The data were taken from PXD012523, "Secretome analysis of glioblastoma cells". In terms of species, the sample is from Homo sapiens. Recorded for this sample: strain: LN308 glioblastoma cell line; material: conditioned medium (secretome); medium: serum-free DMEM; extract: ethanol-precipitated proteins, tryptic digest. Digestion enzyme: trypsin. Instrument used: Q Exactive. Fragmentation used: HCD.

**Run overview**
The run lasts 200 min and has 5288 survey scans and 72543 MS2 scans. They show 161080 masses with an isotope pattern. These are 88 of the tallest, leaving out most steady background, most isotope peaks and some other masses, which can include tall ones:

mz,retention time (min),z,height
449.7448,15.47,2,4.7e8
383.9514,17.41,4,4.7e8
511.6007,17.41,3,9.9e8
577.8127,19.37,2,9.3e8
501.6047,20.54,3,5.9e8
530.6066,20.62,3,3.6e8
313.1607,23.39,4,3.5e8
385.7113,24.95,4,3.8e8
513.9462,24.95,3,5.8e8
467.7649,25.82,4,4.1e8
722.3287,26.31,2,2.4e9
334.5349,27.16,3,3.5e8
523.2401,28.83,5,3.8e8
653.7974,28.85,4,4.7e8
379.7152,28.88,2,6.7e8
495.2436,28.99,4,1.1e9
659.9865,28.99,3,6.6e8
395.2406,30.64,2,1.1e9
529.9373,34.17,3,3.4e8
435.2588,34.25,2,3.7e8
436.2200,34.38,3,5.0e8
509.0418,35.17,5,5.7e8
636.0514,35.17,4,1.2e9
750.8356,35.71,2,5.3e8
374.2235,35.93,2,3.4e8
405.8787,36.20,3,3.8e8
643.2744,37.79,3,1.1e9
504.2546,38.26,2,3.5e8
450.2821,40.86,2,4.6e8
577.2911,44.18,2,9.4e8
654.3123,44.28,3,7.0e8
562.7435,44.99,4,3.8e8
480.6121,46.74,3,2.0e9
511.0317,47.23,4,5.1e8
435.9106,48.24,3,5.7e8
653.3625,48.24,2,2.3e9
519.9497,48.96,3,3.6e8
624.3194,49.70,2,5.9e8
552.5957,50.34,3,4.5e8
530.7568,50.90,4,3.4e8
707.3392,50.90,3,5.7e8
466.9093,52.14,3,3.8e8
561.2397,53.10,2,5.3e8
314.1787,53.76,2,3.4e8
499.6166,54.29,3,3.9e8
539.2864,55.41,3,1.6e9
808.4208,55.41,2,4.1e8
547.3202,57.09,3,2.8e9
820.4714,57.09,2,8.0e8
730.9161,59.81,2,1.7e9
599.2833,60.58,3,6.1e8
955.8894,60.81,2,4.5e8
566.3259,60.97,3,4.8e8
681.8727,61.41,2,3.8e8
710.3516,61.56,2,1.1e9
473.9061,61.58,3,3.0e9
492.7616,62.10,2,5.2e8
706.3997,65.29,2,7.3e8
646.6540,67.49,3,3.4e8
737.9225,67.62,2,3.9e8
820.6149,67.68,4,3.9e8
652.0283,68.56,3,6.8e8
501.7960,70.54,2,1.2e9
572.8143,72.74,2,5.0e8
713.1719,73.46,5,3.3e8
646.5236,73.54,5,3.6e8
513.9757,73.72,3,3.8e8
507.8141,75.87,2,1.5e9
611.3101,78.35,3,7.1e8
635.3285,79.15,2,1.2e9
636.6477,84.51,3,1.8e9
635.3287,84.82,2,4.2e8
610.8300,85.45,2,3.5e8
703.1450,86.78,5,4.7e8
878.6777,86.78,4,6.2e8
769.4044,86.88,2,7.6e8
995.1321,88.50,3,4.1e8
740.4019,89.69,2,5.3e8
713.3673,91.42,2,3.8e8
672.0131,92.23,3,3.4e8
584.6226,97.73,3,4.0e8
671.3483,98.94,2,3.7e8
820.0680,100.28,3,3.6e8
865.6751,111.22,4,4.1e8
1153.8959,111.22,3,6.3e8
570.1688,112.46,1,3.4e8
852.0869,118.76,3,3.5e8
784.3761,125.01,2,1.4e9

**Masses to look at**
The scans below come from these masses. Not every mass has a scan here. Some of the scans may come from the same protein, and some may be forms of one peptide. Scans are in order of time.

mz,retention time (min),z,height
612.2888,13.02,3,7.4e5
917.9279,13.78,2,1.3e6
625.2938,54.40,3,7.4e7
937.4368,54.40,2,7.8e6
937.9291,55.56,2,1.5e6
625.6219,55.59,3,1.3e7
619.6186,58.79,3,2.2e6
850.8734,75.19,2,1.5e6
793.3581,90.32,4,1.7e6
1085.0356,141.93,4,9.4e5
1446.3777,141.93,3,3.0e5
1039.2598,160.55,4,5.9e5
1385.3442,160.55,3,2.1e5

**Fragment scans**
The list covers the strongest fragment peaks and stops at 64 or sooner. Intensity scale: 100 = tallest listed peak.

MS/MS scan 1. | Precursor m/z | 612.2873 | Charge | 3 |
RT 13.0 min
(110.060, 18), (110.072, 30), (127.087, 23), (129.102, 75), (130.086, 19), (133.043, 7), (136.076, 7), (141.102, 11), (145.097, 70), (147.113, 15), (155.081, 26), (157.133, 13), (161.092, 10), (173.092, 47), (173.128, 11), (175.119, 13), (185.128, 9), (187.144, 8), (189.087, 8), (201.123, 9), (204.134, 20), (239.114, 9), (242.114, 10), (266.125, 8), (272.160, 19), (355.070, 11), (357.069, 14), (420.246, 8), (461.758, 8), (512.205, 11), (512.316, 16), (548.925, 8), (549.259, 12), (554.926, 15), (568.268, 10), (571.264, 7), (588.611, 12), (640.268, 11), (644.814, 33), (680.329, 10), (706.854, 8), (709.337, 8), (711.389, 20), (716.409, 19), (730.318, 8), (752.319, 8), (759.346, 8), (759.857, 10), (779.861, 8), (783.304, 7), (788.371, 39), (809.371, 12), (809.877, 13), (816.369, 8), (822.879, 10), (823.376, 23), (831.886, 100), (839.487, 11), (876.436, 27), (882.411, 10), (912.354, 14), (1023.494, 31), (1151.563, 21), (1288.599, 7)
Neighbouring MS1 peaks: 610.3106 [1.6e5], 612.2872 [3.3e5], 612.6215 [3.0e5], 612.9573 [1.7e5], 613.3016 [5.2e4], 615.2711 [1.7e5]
Possible sequences:
#1 ATSGTEHQFC[Carbamidomethyl]GGRLE[Carbamidomethyl]K - 70%
Source protein: Procollagen C-endopeptidase enhancer 1 (PCOLCE, Q15113), if the peptide is right
Annotation: 110.07 = imm(H), 129.10 = y1-H2O, 130.09 = y1-NH3, 133.04 = imm(C(cam)), 145.10 = a2, 147.11 = y1, 155.08 = b2-H2O, 161.09 = int(TS-CO), 173.09 = b2, 189.09 = int(TS), 242.11 = b3-H2O, 266.13 = int(HQ), 554.93 = y14+++, 588.61 = y15+++, 644.81 = y10++, 709.34 = y11++, 716.41 = y6, 759.86 = y12++, 779.86 = y13-NH3++, 788.37 = y13++, 822.88 = y14-H2O++, 823.38 = y14-NH3++, 831.89 = y14++, 876.44 = y7, 882.41 = y15++, 1151.56 = y9

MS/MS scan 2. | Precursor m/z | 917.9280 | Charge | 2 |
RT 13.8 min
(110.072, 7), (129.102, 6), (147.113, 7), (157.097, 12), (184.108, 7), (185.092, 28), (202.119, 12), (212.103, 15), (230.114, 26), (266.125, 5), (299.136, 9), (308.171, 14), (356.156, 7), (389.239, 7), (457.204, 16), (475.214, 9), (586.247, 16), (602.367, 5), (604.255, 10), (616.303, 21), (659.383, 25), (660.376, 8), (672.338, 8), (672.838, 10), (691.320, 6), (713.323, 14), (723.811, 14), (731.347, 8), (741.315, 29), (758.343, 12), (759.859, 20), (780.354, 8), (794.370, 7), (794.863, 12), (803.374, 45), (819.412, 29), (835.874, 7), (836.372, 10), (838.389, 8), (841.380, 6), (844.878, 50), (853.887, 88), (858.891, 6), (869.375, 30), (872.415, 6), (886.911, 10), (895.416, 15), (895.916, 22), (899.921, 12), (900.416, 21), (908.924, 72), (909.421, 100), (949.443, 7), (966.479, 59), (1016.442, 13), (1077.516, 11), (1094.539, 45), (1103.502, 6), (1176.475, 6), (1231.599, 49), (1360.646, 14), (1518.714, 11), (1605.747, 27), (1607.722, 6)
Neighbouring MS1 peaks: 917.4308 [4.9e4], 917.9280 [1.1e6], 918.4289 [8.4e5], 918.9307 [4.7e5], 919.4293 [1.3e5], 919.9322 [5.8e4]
Possible sequences:
#1 [Carbamidomethyl]-ATSGTEHQFC[Carbamidomethyl]GGRLEK - 70%
Source protein: Procollagen C-endopeptidase enhancer 1 (PCOLCE, Q15113), if the peptide is right
Annotation: 110.07 = imm(H), 129.10 = y1-H2O, 147.11 = y1, 202.12 = a2, 212.10 = b2-H2O, 230.11 = b2, 266.13 = int(HQ), 299.14 = b3-H2O, 356.16 = b4-H2O, 389.24 = y3, 457.20 = b5-H2O, 475.21 = b5, 586.25 = b6-H2O, 602.37 = y5, 604.26 = b6, 616.30 = y10++, 659.38 = y6, 713.32 = a7, 723.81 = b13++, 731.35 = y12++, 741.32 = b7, 759.86 = y13++, 780.35 = b14++, 794.37 = y14-H2O++, 794.86 = y14-NH3++, 803.37 = y14++, 819.41 = y7, 835.87 = b15-H2O++, 836.37 = b15-H2O++ 13C, 841.38 = a8, 844.88 = b15++, 869.38 = b8, 908.92 = p-H2O++, 909.42 = p-NH3++, 966.48 = y8, 1016.44 = b9, 1077.52 = y9-NH3, 1094.54 = y9, 1176.48 = b10, 1231.60 = y10, 1360.65 = y11, 1518.71 = y13, 1605.75 = y14

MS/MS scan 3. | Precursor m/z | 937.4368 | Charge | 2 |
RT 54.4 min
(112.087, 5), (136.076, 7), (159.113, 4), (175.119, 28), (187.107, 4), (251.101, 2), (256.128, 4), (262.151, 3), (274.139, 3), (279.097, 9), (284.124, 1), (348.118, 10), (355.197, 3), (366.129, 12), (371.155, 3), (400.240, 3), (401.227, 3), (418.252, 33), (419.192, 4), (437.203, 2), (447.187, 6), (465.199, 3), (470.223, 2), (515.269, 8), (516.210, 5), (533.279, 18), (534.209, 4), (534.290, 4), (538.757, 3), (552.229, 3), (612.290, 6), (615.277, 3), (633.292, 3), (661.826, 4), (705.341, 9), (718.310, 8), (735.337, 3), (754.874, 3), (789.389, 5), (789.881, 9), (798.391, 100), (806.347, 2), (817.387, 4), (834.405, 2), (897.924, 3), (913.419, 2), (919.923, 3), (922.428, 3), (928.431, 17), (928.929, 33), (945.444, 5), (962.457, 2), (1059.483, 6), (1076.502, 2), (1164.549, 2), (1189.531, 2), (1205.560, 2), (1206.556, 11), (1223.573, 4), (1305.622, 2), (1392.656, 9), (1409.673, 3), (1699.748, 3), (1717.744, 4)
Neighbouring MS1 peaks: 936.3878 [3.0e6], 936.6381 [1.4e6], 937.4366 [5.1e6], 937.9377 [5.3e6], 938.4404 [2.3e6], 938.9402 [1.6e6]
Possible sequences:
#1 YDSVSVFNGAVSDDSRR - 99%
Source protein: Procollagen C-endopeptidase enhancer 1 (PCOLCE, Q15113)
Annotation: 112.09 = imm(R-NH3), 136.08 = imm(Y), 159.11 = int(SV-CO), 175.12 = y1, 187.11 = int(SV), 251.10 = a2, 256.13 = int(SVS-H2O), 274.14 = int(SVS), 279.10 = b2, 348.12 = b3-H2O, 366.13 = b3, 400.24 = y3-H2O, 401.23 = y3-NH3, 418.25 = y3, 437.20 = a4, 447.19 = b4-H2O, 465.20 = b4, 515.27 = y4-H2O, 533.28 = y4, 538.76 = y10++, 552.23 = b5, 612.29 = y11++, 633.29 = b6-H2O, 661.83 = y12++, 705.34 = y13++, 718.31 = y6-NH3, 735.34 = y6, 754.87 = y14++, 789.39 = y15-H2O++, 789.88 = y15-NH3++, 798.39 = y15++, 834.41 = y7, 928.43 = p-H2O++, 928.93 = p-NH3++, 945.44 = y9-NH3, 962.46 = y9, 1059.48 = y10-NH3, 1076.50 = y10, 1205.56 = y11-H2O, 1206.56 = y11-NH3, 1223.57 = y11, 1305.62 = y12-NH3, 1392.66 = y13-NH3, 1409.67 = y13, 1699.75 = b16

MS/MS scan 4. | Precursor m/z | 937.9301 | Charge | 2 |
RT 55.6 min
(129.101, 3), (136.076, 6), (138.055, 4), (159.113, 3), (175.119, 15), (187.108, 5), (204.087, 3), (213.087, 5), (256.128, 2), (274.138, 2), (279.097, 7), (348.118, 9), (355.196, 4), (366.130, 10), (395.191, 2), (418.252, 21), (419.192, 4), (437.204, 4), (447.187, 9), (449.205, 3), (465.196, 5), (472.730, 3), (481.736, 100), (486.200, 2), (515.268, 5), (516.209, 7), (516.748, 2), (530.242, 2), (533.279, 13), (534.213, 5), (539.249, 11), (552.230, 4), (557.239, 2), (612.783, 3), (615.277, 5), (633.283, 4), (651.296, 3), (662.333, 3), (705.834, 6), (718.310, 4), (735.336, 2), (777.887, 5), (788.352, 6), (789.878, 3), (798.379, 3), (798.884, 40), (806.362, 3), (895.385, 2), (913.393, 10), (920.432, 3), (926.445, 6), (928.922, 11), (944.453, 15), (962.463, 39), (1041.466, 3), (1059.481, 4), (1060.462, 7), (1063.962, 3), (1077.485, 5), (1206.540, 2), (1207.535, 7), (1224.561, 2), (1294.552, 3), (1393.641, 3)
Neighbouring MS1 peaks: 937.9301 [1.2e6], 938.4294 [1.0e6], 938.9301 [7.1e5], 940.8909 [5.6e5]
Compared with scan 3, the neutral mass is about 0.99 Da heavier. Shared peaks include that scan's b3, b4, b5, y1, y3, y4, y6 and y9. Shifted by that mass, divided by the ion's charge: scan 3's y10 to 1077.49, y10++ to 539.25, y11 to 1224.56, y11++ to 612.78, y13++ to 705.83.
Possible sequences:
#1 YDSVSVFN[Deamidated]GAVSDDSRR - 99%
Source protein: Procollagen C-endopeptidase enhancer 1 (PCOLCE, Q15113)
Annotation: 136.08 = imm(Y), 159.11 = int(SV-CO), 175.12 = y1, 187.11 = int(SV), 256.13 = int(SVS-H2O), 274.14 = int(SVS), 279.10 = b2, 348.12 = b3-H2O, 366.13 = b3, 418.25 = y3, 419.19 = int(VFN[Deamidated]G), 437.20 = a4, 447.19 = b4-H2O, 449.21 = int(SVFN[Deamidated]), 465.20 = b4, 472.73 = y9-H2O++, 481.74 = y9++, 515.27 = y4-H2O, 530.24 = y10-H2O++, 533.28 = y4, 539.25 = y10++, 552.23 = b5, 612.78 = y11++, 633.28 = b6-H2O, 651.30 = b6, 705.83 = y13++, 718.31 = y6-NH3, 735.34 = y6, 789.88 = y15-H2O++, 798.88 = y15++, 895.39 = b8-H2O, 913.39 = b8, 928.92 = p-H2O++, 944.45 = y9-H2O, 962.46 = y9, 1059.48 = y10-H2O, 1060.46 = y10-NH3, 1077.49 = y10, 1206.54 = y11-H2O, 1207.54 = y11-NH3, 1224.56 = y11, 1393.64 = y13-NH3

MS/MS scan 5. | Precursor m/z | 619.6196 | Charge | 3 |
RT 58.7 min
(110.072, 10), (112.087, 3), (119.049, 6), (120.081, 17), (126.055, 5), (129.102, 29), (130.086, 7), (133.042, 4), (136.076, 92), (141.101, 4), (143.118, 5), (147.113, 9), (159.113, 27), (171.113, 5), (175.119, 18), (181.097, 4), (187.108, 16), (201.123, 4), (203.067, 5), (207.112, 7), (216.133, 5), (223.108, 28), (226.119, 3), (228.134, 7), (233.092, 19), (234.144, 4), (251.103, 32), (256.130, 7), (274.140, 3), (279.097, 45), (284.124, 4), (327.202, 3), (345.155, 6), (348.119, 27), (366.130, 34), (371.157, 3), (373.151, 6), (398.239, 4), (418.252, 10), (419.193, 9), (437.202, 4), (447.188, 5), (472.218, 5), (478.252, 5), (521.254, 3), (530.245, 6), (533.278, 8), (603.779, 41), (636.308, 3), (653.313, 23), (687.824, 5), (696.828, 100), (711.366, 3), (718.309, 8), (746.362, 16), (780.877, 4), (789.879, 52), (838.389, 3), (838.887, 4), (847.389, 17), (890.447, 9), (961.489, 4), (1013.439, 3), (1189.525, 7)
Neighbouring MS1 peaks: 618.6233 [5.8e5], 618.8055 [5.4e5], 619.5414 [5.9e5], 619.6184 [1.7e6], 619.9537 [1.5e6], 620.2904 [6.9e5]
Against scan 3, the neutral mass is about 17.02 Da lighter. The peaks in common include that scan's b2, b3, y1, y3 and y4. Shifted by that mass, divided by the ion's charge: scan 3's y10++ to 530.25, y11++ to 603.78, y12++ to 653.31, y13++ to 696.83, y14++ to 746.36.
Possible sequences:
#1 YDSVSVFN[Ammonia-loss]GAVSDDSRR - 65%
Source protein: Procollagen C-endopeptidase enhancer 1 (PCOLCE, Q15113), if the peptide is right
Annotation: 112.09 = imm(R-NH3), 120.08 = imm(F), 136.08 = imm(Y), 143.12 = int(AV-CO), 159.11 = int(SV-CO), 171.11 = int(AV), 175.12 = y1, 187.11 = int(SV), 203.07 = int(DS), 228.13 = int(GAV), 251.10 = a2, 256.13 = int(SVS-H2O), 274.14 = int(SVS), 279.10 = b2, 348.12 = b3-H2O, 366.13 = b3, 373.15 = int(FN[Ammonia-loss]GA), 418.25 = y3, 447.19 = b4-H2O, 530.25 = y10++, 533.28 = y4, 603.78 = y11++, 653.31 = y12++, 687.82 = y13-H2O++, 696.83 = y13++, 718.31 = y6-NH3, 746.36 = y14++, 780.88 = y15-H2O++, 789.88 = y15++, 838.39 = y16-H2O++, 838.89 = y16-H2O++ 13C, 847.39 = y16++, 1189.53 = y11-NH3

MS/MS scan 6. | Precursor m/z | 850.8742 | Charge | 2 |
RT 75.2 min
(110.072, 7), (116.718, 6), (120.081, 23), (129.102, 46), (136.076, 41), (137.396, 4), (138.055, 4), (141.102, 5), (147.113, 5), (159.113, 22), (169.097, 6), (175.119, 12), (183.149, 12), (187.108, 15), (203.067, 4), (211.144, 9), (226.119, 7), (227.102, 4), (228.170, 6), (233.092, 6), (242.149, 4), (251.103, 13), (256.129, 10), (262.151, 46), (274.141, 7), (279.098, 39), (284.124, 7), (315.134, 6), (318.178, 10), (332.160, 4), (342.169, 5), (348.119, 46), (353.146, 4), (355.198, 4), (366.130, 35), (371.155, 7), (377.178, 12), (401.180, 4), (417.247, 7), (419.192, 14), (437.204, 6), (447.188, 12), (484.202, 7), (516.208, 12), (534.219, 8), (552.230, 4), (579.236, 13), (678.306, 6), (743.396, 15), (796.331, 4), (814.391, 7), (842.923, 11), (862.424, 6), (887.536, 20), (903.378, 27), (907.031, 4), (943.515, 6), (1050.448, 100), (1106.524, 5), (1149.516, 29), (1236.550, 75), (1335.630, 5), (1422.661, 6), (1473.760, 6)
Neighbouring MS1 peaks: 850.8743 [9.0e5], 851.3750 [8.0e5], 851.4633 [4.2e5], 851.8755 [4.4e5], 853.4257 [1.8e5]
Relative to scan 3, the neutral mass is about 173.13 Da lighter. Shared peaks include that scan's b2, b3, b5 and y1. Moved by the same mass: scan 3's y10 to 903.38 (y9 here), y11 to 1050.45 (y10 here), y13 to 1236.55 (y12 here).
Possible sequences:
#1 YDSVSVFN[Ammonia-loss]GAVSDDSR - 70%
Source protein: Procollagen C-endopeptidase enhancer 1 (PCOLCE, Q15113), if the peptide is right
Annotation: 120.08 = imm(F), 136.08 = imm(Y), 159.11 = int(SV-CO), 169.10 = int(SV-H2O), 175.12 = y1, 187.11 = int(SV), 203.07 = int(DS), 251.10 = a2, 256.13 = int(SVS-H2O), 262.15 = y2, 274.14 = int(SVS), 279.10 = b2, 348.12 = b3-H2O, 366.13 = b3, 377.18 = y3, 401.18 = int(VFN[Ammonia-loss]G), 447.19 = b4-H2O, 534.22 = b5-H2O, 552.23 = b5, 579.24 = y5, 678.31 = y6, 903.38 = y9, 1050.45 = y10, 1149.52 = y11, 1236.55 = y12, 1335.63 = y13, 1422.66 = y14

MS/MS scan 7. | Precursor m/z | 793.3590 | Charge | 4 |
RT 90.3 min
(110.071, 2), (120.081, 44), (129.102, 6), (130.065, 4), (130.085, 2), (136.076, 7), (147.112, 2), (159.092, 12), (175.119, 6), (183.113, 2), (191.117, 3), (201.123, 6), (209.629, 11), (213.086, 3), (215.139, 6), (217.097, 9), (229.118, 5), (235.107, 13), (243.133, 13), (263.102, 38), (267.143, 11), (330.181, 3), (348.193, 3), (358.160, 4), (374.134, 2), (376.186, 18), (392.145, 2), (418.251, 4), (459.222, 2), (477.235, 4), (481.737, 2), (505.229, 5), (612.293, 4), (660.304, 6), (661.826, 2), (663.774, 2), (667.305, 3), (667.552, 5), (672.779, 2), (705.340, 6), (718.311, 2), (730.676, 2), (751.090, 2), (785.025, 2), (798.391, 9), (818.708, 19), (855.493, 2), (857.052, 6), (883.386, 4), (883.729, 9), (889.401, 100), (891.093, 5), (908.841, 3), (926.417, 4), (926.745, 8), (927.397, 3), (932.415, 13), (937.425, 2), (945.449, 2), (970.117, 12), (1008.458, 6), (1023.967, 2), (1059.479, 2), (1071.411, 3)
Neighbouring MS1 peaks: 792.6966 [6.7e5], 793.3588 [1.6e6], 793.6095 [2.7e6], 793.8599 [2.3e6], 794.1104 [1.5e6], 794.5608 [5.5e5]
Compared with scan 3, this peptide measures about 1296.55 Da heavier. Shared peaks include that scan's y1, y3, y11++, y12++, y13++ and y15++.
Possible sequences:
#1 FDLEPDTYC[Carbamidomethyl]RYDSVSVFNGAVSDDSRR - 99%
Source protein: Procollagen C-endopeptidase enhancer 1 (PCOLCE, Q15113)
Annotation: 120.08 = imm(F), 136.08 = imm(Y), 175.12 = y1, 201.12 = int(DL-CO), 209.63 = y3++, 213.09 = int(PD), 215.14 = int(LE-CO), 229.12 = int(DL), 235.11 = a2, 243.13 = int(LE), 263.10 = b2, 267.14 = y4++, 348.19 = a3, 358.16 = int(DLE), 376.19 = b3, 418.25 = y3, 477.24 = a4, 481.74 = y9++, 505.23 = b4, 612.29 = y11++, 661.83 = y12++, 705.34 = y13++, 718.31 = y6-NH3, 730.68 = y19+++, 785.03 = y20+++, 798.39 = y15++, 818.71 = y21+++, 857.05 = y22+++, 889.40 = y23+++, 932.42 = y24+++, 970.12 = y25+++, 1008.46 = y26+++, 1059.48 = y10-NH3

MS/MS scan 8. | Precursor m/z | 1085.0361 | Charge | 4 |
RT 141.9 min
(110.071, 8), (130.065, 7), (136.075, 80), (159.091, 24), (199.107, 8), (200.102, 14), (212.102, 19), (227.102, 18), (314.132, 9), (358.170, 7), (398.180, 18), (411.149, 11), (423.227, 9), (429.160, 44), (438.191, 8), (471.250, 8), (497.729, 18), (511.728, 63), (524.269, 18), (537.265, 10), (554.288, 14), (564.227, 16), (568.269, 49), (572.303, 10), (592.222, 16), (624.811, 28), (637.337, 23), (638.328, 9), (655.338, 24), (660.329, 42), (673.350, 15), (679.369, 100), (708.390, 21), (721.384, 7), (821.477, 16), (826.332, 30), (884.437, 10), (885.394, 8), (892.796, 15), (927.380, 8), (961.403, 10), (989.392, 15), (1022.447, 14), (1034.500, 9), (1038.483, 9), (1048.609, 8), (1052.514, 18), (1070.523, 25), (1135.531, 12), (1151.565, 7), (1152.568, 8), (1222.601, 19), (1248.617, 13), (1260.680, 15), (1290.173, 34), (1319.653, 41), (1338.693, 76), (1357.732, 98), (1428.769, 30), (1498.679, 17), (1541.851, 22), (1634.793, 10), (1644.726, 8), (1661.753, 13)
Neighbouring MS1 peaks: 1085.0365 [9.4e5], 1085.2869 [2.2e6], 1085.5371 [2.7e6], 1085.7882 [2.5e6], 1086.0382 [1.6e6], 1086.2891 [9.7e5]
Possible sequences:
#1 AQGTLTTPNWPESDYPPGISC[Carbamidomethyl]SWHIIAPPDQVIALTFEK - 99%
Source protein: Procollagen C-endopeptidase enhancer 1 (PCOLCE, Q15113)
Annotation: 110.07 = imm(H), 136.08 = imm(Y), 159.09 = imm(W), 199.11 = int(TP), 200.10 = b2, 212.10 = int(PN), 227.10 = int(PE), 314.13 = int(PES), 358.17 = b4, 398.18 = int(PNW), 423.23 = y3, 429.16 = int(PESD), 471.25 = b5, 524.27 = y4, 537.27 = int(PPDQV), 554.29 = b6-H2O, 572.30 = b6, 592.22 = int(PESDY), 655.34 = b7-H2O, 673.35 = b7, 679.37 = y12++, 708.39 = y6, 821.48 = y7, 884.44 = b9, 892.80 = y24+++, 1048.61 = y9, 1052.51 = b10-H2O, 1070.52 = b10, 1260.68 = y11, 1290.17 = y23++, 1338.69 = y24++, 1357.73 = y12, 1428.77 = y13, 1498.68 = b14, 1541.85 = y14, 1644.73 = b15-NH3, 1661.75 = b15

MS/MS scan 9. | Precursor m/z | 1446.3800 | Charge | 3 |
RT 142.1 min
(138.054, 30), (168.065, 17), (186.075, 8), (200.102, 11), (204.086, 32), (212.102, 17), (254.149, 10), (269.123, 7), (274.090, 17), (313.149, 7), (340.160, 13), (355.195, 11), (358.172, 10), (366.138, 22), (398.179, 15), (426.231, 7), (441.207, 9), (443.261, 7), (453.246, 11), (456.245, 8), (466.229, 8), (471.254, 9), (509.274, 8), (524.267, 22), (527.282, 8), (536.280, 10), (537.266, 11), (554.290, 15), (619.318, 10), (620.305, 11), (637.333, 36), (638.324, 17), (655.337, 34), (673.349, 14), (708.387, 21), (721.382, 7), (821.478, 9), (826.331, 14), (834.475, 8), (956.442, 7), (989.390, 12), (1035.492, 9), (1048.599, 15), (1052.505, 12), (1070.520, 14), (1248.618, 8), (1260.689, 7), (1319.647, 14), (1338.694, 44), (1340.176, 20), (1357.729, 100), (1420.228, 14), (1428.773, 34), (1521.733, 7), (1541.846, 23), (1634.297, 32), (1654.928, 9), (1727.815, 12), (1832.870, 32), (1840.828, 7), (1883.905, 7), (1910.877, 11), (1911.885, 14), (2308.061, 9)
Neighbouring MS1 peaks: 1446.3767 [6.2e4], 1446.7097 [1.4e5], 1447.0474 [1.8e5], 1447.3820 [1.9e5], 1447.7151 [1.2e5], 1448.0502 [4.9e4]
Same neutral mass as scan 8, in a different charge state and at about the same time. Shared peaks include that scan's y6, y7, y9, y11, y12, y13, y14 and y24++.
Possible sequences:
#1 AQGTLTTPNWPESDYPPGISC[Carbamidomethyl]SWHIIAPPDQVIALTFEK - 90%
Source protein: Procollagen C-endopeptidase enhancer 1 (PCOLCE, Q15113)
Annotation: 200.10 = b2, 212.10 = int(PN), 313.15 = int(TPN), 340.16 = b4-H2O, 355.20 = int(PGIS), 358.17 = b4, 398.18 = int(PNW), 443.26 = a5, 453.25 = b5-H2O, 456.25 = int(DQVI), 471.25 = b5, 524.27 = y4, 537.27 = int(PPDQV), 554.29 = b6-H2O, 655.34 = b7-H2O, 673.35 = b7, 708.39 = y6, 821.48 = y7, 1048.60 = y9, 1052.51 = b10-H2O, 1070.52 = b10, 1260.69 = y11, 1338.69 = y24++, 1357.73 = y12, 1420.23 = y25++, 1428.77 = y13, 1541.85 = y14, 1634.30 = y29++, 1654.93 = y15, 1832.87 = y32++

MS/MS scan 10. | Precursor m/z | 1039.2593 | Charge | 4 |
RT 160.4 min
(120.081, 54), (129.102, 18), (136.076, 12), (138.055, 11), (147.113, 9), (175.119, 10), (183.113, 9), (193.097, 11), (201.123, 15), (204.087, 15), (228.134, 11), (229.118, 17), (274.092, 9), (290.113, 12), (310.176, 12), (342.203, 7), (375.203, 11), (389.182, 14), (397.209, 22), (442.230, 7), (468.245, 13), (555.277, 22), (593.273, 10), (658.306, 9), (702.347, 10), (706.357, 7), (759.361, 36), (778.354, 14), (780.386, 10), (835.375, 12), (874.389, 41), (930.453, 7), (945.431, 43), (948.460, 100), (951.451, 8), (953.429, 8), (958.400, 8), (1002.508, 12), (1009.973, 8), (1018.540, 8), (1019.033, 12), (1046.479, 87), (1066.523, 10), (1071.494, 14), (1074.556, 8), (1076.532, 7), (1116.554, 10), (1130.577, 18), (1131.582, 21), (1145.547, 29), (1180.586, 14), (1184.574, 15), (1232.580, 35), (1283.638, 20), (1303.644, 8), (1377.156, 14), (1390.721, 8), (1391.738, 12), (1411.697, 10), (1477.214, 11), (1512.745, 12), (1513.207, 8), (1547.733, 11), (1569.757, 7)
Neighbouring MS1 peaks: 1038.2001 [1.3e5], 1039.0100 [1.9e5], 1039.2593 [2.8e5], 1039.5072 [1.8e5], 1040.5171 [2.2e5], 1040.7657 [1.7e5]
Possible sequences:
#1 LGKFC[Carbamidomethyl]GDAVPGSISSEGNELLVQFVSDLSVTADGFSASYK at M+2 - 85%
Source protein: Procollagen C-endopeptidase enhancer 1 (PCOLCE, Q15113)
Annotation: 120.08 = imm(F), 129.10 = y1-H2O, 136.08 = imm(Y), 147.11 = y1, 183.11 = int(SI-H2O), 201.12 = int(SI), 228.13 = int(VQ), 229.12 = int(DL), 310.18 = y2, 375.20 = int(VQF), 397.21 = y3, 442.23 = int(PGSIS), 468.25 = y4, 555.28 = y5, 702.35 = y6, 759.36 = y7, 778.35 = b7, 874.39 = y8, 930.45 = b9-H2O, 945.43 = y9, 948.46 = b9, 953.43 = b19++, 1009.97 = b20++, 1046.48 = y10, 1066.52 = b21++, 1145.55 = y11, 1232.58 = y12, 1547.73 = y15

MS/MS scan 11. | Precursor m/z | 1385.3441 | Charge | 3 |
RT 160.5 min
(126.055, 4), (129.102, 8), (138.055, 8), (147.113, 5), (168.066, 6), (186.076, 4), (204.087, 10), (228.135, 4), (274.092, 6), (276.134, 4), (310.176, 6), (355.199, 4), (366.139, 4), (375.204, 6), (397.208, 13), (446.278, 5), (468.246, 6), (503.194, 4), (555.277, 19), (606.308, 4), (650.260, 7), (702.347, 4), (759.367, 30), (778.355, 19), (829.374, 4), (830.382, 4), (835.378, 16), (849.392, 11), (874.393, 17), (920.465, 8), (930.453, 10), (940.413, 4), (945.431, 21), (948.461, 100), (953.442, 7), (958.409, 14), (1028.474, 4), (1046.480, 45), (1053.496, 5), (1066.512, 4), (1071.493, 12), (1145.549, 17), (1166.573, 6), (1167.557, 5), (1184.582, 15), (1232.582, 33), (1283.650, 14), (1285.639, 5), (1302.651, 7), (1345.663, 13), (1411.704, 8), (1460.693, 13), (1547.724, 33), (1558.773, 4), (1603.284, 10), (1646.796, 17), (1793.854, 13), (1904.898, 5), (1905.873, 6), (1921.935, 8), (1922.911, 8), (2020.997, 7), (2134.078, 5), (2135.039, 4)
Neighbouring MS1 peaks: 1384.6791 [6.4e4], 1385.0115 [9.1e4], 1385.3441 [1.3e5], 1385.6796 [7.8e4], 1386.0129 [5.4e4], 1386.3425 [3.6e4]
Possible sequences:
#1 LGKFC[Carbamidomethyl]GDAVPGSISSEGNELLVQFVSDLSVTADGFSASYK at M+2 - 99%
Source protein: Procollagen C-endopeptidase enhancer 1 (PCOLCE, Q15113)
Annotation: 129.10 = y1-H2O, 147.11 = y1, 228.14 = int(VQ), 276.13 = int(QF), 310.18 = y2, 355.20 = int(PGSI), 375.20 = int(VQF), 397.21 = y3, 446.28 = b4, 468.25 = y4, 555.28 = y5, 606.31 = b5, 702.35 = y6, 759.37 = y7, 778.36 = b7, 849.39 = b8, 874.39 = y8, 920.47 = a9, 930.45 = b9-H2O, 945.43 = y9, 948.46 = b9, 953.44 = b19++, 1046.48 = y10, 1066.51 = b21++, 1145.55 = y11, 1232.58 = y12, 1302.65 = b13, 1345.66 = y13, 1460.69 = y14, 1547.72 = y15, 1646.80 = y16, 1793.85 = y17, 1904.90 = y18-NH3, 1905.87 = b19, 1921.94 = y18, 2021.00 = y19, 2134.08 = y20

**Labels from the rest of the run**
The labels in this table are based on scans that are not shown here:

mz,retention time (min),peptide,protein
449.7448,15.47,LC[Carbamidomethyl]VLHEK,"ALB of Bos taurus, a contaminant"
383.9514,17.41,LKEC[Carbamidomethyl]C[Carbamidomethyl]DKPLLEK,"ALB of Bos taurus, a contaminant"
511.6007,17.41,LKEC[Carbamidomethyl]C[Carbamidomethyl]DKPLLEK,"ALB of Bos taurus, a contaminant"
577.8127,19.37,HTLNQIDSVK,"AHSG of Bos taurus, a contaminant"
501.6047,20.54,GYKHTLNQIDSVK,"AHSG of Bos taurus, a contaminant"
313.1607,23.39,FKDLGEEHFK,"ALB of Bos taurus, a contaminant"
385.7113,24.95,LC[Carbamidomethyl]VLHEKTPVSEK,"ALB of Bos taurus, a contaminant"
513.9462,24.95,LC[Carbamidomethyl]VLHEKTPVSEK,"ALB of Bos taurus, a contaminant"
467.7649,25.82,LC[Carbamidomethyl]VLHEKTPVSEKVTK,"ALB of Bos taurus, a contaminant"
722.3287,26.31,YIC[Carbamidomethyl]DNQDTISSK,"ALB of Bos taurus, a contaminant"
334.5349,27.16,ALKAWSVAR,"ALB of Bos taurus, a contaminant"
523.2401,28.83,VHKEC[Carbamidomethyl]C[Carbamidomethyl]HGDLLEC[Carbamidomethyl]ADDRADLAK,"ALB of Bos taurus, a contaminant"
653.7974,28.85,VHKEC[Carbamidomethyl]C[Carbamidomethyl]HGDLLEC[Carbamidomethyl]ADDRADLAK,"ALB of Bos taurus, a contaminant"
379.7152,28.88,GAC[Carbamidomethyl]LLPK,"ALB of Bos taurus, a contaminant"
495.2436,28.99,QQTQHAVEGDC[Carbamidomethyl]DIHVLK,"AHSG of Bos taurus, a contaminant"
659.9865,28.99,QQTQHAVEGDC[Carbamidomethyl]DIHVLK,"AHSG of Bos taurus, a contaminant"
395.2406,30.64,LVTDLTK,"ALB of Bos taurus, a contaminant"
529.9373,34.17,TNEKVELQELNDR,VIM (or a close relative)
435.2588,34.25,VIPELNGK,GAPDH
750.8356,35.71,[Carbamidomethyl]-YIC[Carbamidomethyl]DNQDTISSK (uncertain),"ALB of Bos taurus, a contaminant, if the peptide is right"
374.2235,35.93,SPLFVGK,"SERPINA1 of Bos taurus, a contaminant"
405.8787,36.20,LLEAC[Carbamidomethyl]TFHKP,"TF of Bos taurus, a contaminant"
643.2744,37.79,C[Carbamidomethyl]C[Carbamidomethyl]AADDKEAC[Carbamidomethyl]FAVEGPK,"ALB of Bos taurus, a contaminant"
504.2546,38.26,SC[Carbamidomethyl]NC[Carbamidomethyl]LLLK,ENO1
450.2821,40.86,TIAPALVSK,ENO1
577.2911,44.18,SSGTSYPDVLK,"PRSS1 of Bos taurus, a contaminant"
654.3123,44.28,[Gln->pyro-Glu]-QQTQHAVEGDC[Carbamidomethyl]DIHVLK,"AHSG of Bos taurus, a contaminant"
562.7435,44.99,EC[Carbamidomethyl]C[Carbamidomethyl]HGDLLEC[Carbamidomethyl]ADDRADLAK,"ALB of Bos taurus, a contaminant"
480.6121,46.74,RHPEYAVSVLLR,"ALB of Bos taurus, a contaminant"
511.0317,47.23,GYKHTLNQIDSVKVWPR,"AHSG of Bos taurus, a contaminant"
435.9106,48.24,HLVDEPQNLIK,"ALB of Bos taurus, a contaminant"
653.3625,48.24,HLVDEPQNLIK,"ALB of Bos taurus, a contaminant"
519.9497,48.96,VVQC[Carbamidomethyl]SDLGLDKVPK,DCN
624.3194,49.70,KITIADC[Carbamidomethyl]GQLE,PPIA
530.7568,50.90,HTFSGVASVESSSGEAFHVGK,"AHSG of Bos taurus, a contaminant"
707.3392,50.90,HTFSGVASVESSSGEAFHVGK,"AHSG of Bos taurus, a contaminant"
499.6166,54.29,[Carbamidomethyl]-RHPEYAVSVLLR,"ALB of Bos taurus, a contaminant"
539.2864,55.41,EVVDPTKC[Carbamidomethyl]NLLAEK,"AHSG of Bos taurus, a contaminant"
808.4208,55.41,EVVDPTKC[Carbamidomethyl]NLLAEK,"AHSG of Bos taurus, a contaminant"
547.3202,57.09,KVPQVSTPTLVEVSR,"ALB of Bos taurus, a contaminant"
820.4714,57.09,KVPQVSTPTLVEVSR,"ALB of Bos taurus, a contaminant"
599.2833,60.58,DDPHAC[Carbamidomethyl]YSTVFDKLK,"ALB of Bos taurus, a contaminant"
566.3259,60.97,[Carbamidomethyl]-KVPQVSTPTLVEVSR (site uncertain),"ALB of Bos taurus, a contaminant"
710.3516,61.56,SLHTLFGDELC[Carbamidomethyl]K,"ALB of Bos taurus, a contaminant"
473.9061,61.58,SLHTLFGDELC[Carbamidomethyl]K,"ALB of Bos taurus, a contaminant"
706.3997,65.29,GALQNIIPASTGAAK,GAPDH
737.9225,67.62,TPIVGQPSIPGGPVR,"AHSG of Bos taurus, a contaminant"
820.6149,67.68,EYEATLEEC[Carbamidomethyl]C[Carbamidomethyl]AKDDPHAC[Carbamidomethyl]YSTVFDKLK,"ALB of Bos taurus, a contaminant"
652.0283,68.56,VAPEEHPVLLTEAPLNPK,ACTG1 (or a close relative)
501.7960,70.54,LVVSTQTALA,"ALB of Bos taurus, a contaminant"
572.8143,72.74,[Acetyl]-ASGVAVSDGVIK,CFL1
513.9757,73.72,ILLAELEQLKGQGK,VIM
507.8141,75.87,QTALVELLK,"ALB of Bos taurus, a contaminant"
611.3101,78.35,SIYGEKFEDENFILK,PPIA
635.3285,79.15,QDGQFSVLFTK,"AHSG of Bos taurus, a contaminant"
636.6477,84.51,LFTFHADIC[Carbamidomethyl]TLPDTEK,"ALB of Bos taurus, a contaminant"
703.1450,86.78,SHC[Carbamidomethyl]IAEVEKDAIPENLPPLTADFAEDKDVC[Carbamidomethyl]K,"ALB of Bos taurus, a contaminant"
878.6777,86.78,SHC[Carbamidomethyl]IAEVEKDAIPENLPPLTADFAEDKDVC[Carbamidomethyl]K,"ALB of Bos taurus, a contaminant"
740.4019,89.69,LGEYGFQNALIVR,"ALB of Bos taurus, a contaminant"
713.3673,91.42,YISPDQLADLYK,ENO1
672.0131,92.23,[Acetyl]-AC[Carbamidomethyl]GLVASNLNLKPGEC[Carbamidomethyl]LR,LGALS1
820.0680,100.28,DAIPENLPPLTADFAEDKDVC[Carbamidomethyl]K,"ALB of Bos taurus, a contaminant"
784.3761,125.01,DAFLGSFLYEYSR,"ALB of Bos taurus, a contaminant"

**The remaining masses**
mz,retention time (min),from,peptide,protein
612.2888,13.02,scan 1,ATSGTEHQFC[Carbamidomethyl]GGRLE[Carbamidomethyl]K (uncertain),"PCOLCE, if the peptide is right"
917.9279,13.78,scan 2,[Carbamidomethyl]-ATSGTEHQFC[Carbamidomethyl]GGRLEK (uncertain),"PCOLCE, if the peptide is right"
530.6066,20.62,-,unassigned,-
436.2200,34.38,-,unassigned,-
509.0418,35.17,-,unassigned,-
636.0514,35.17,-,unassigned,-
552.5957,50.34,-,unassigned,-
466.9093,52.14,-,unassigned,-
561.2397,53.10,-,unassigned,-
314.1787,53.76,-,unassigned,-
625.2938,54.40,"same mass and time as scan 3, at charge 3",YDSVSVFNGAVSDDSRR,PCOLCE
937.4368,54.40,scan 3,YDSVSVFNGAVSDDSRR,PCOLCE
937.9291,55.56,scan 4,YDSVSVFN[Deamidated]GAVSDDSRR,PCOLCE
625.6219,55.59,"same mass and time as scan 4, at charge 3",YDSVSVFN[Deamidated]GAVSDDSRR,PCOLCE
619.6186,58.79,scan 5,YDSVSVFN[Ammonia-loss]GAVSDDSRR (uncertain),"PCOLCE, if the peptide is right"
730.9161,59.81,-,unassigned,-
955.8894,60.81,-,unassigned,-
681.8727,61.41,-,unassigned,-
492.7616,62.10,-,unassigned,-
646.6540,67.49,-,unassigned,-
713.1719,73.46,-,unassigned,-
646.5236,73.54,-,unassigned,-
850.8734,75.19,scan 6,YDSVSVFN[Ammonia-loss]GAVSDDSR (uncertain),"PCOLCE, if the peptide is right"
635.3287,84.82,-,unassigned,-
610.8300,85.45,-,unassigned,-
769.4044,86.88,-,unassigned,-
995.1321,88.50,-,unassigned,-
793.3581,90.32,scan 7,FDLEPDTYC[Carbamidomethyl]RYDSVSVFNGAVSDDSRR,PCOLCE
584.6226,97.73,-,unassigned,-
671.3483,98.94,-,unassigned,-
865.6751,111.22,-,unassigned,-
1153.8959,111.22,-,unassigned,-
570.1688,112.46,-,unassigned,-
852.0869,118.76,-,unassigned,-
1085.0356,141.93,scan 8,AQGTLTTPNWPESDYPPGISC[Carbamidomethyl]SWHIIAPPDQVIALTFEK,PCOLCE
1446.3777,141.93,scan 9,AQGTLTTPNWPESDYPPGISC[Carbamidomethyl]SWHIIAPPDQVIALTFEK,PCOLCE
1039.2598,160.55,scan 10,LGKFC[Carbamidomethyl]GDAVPGSISSEGNELLVQFVSDLSVTADGFSASYK at M+2,PCOLCE
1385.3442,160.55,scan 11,LGKFC[Carbamidomethyl]GDAVPGSISSEGNELLVQFVSDLSVTADGFSASYK at M+2,PCOLCE

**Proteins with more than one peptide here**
- Scans 3, 4, 7, 8, 9, 10 and 11: 4 peptides of Procollagen C-endopeptidase enhancer 1 (PCOLCE, Q15113). These scans cover residues 166-271 of its 449 residues. Scans 1, 2, 5 and 6 may belong here too.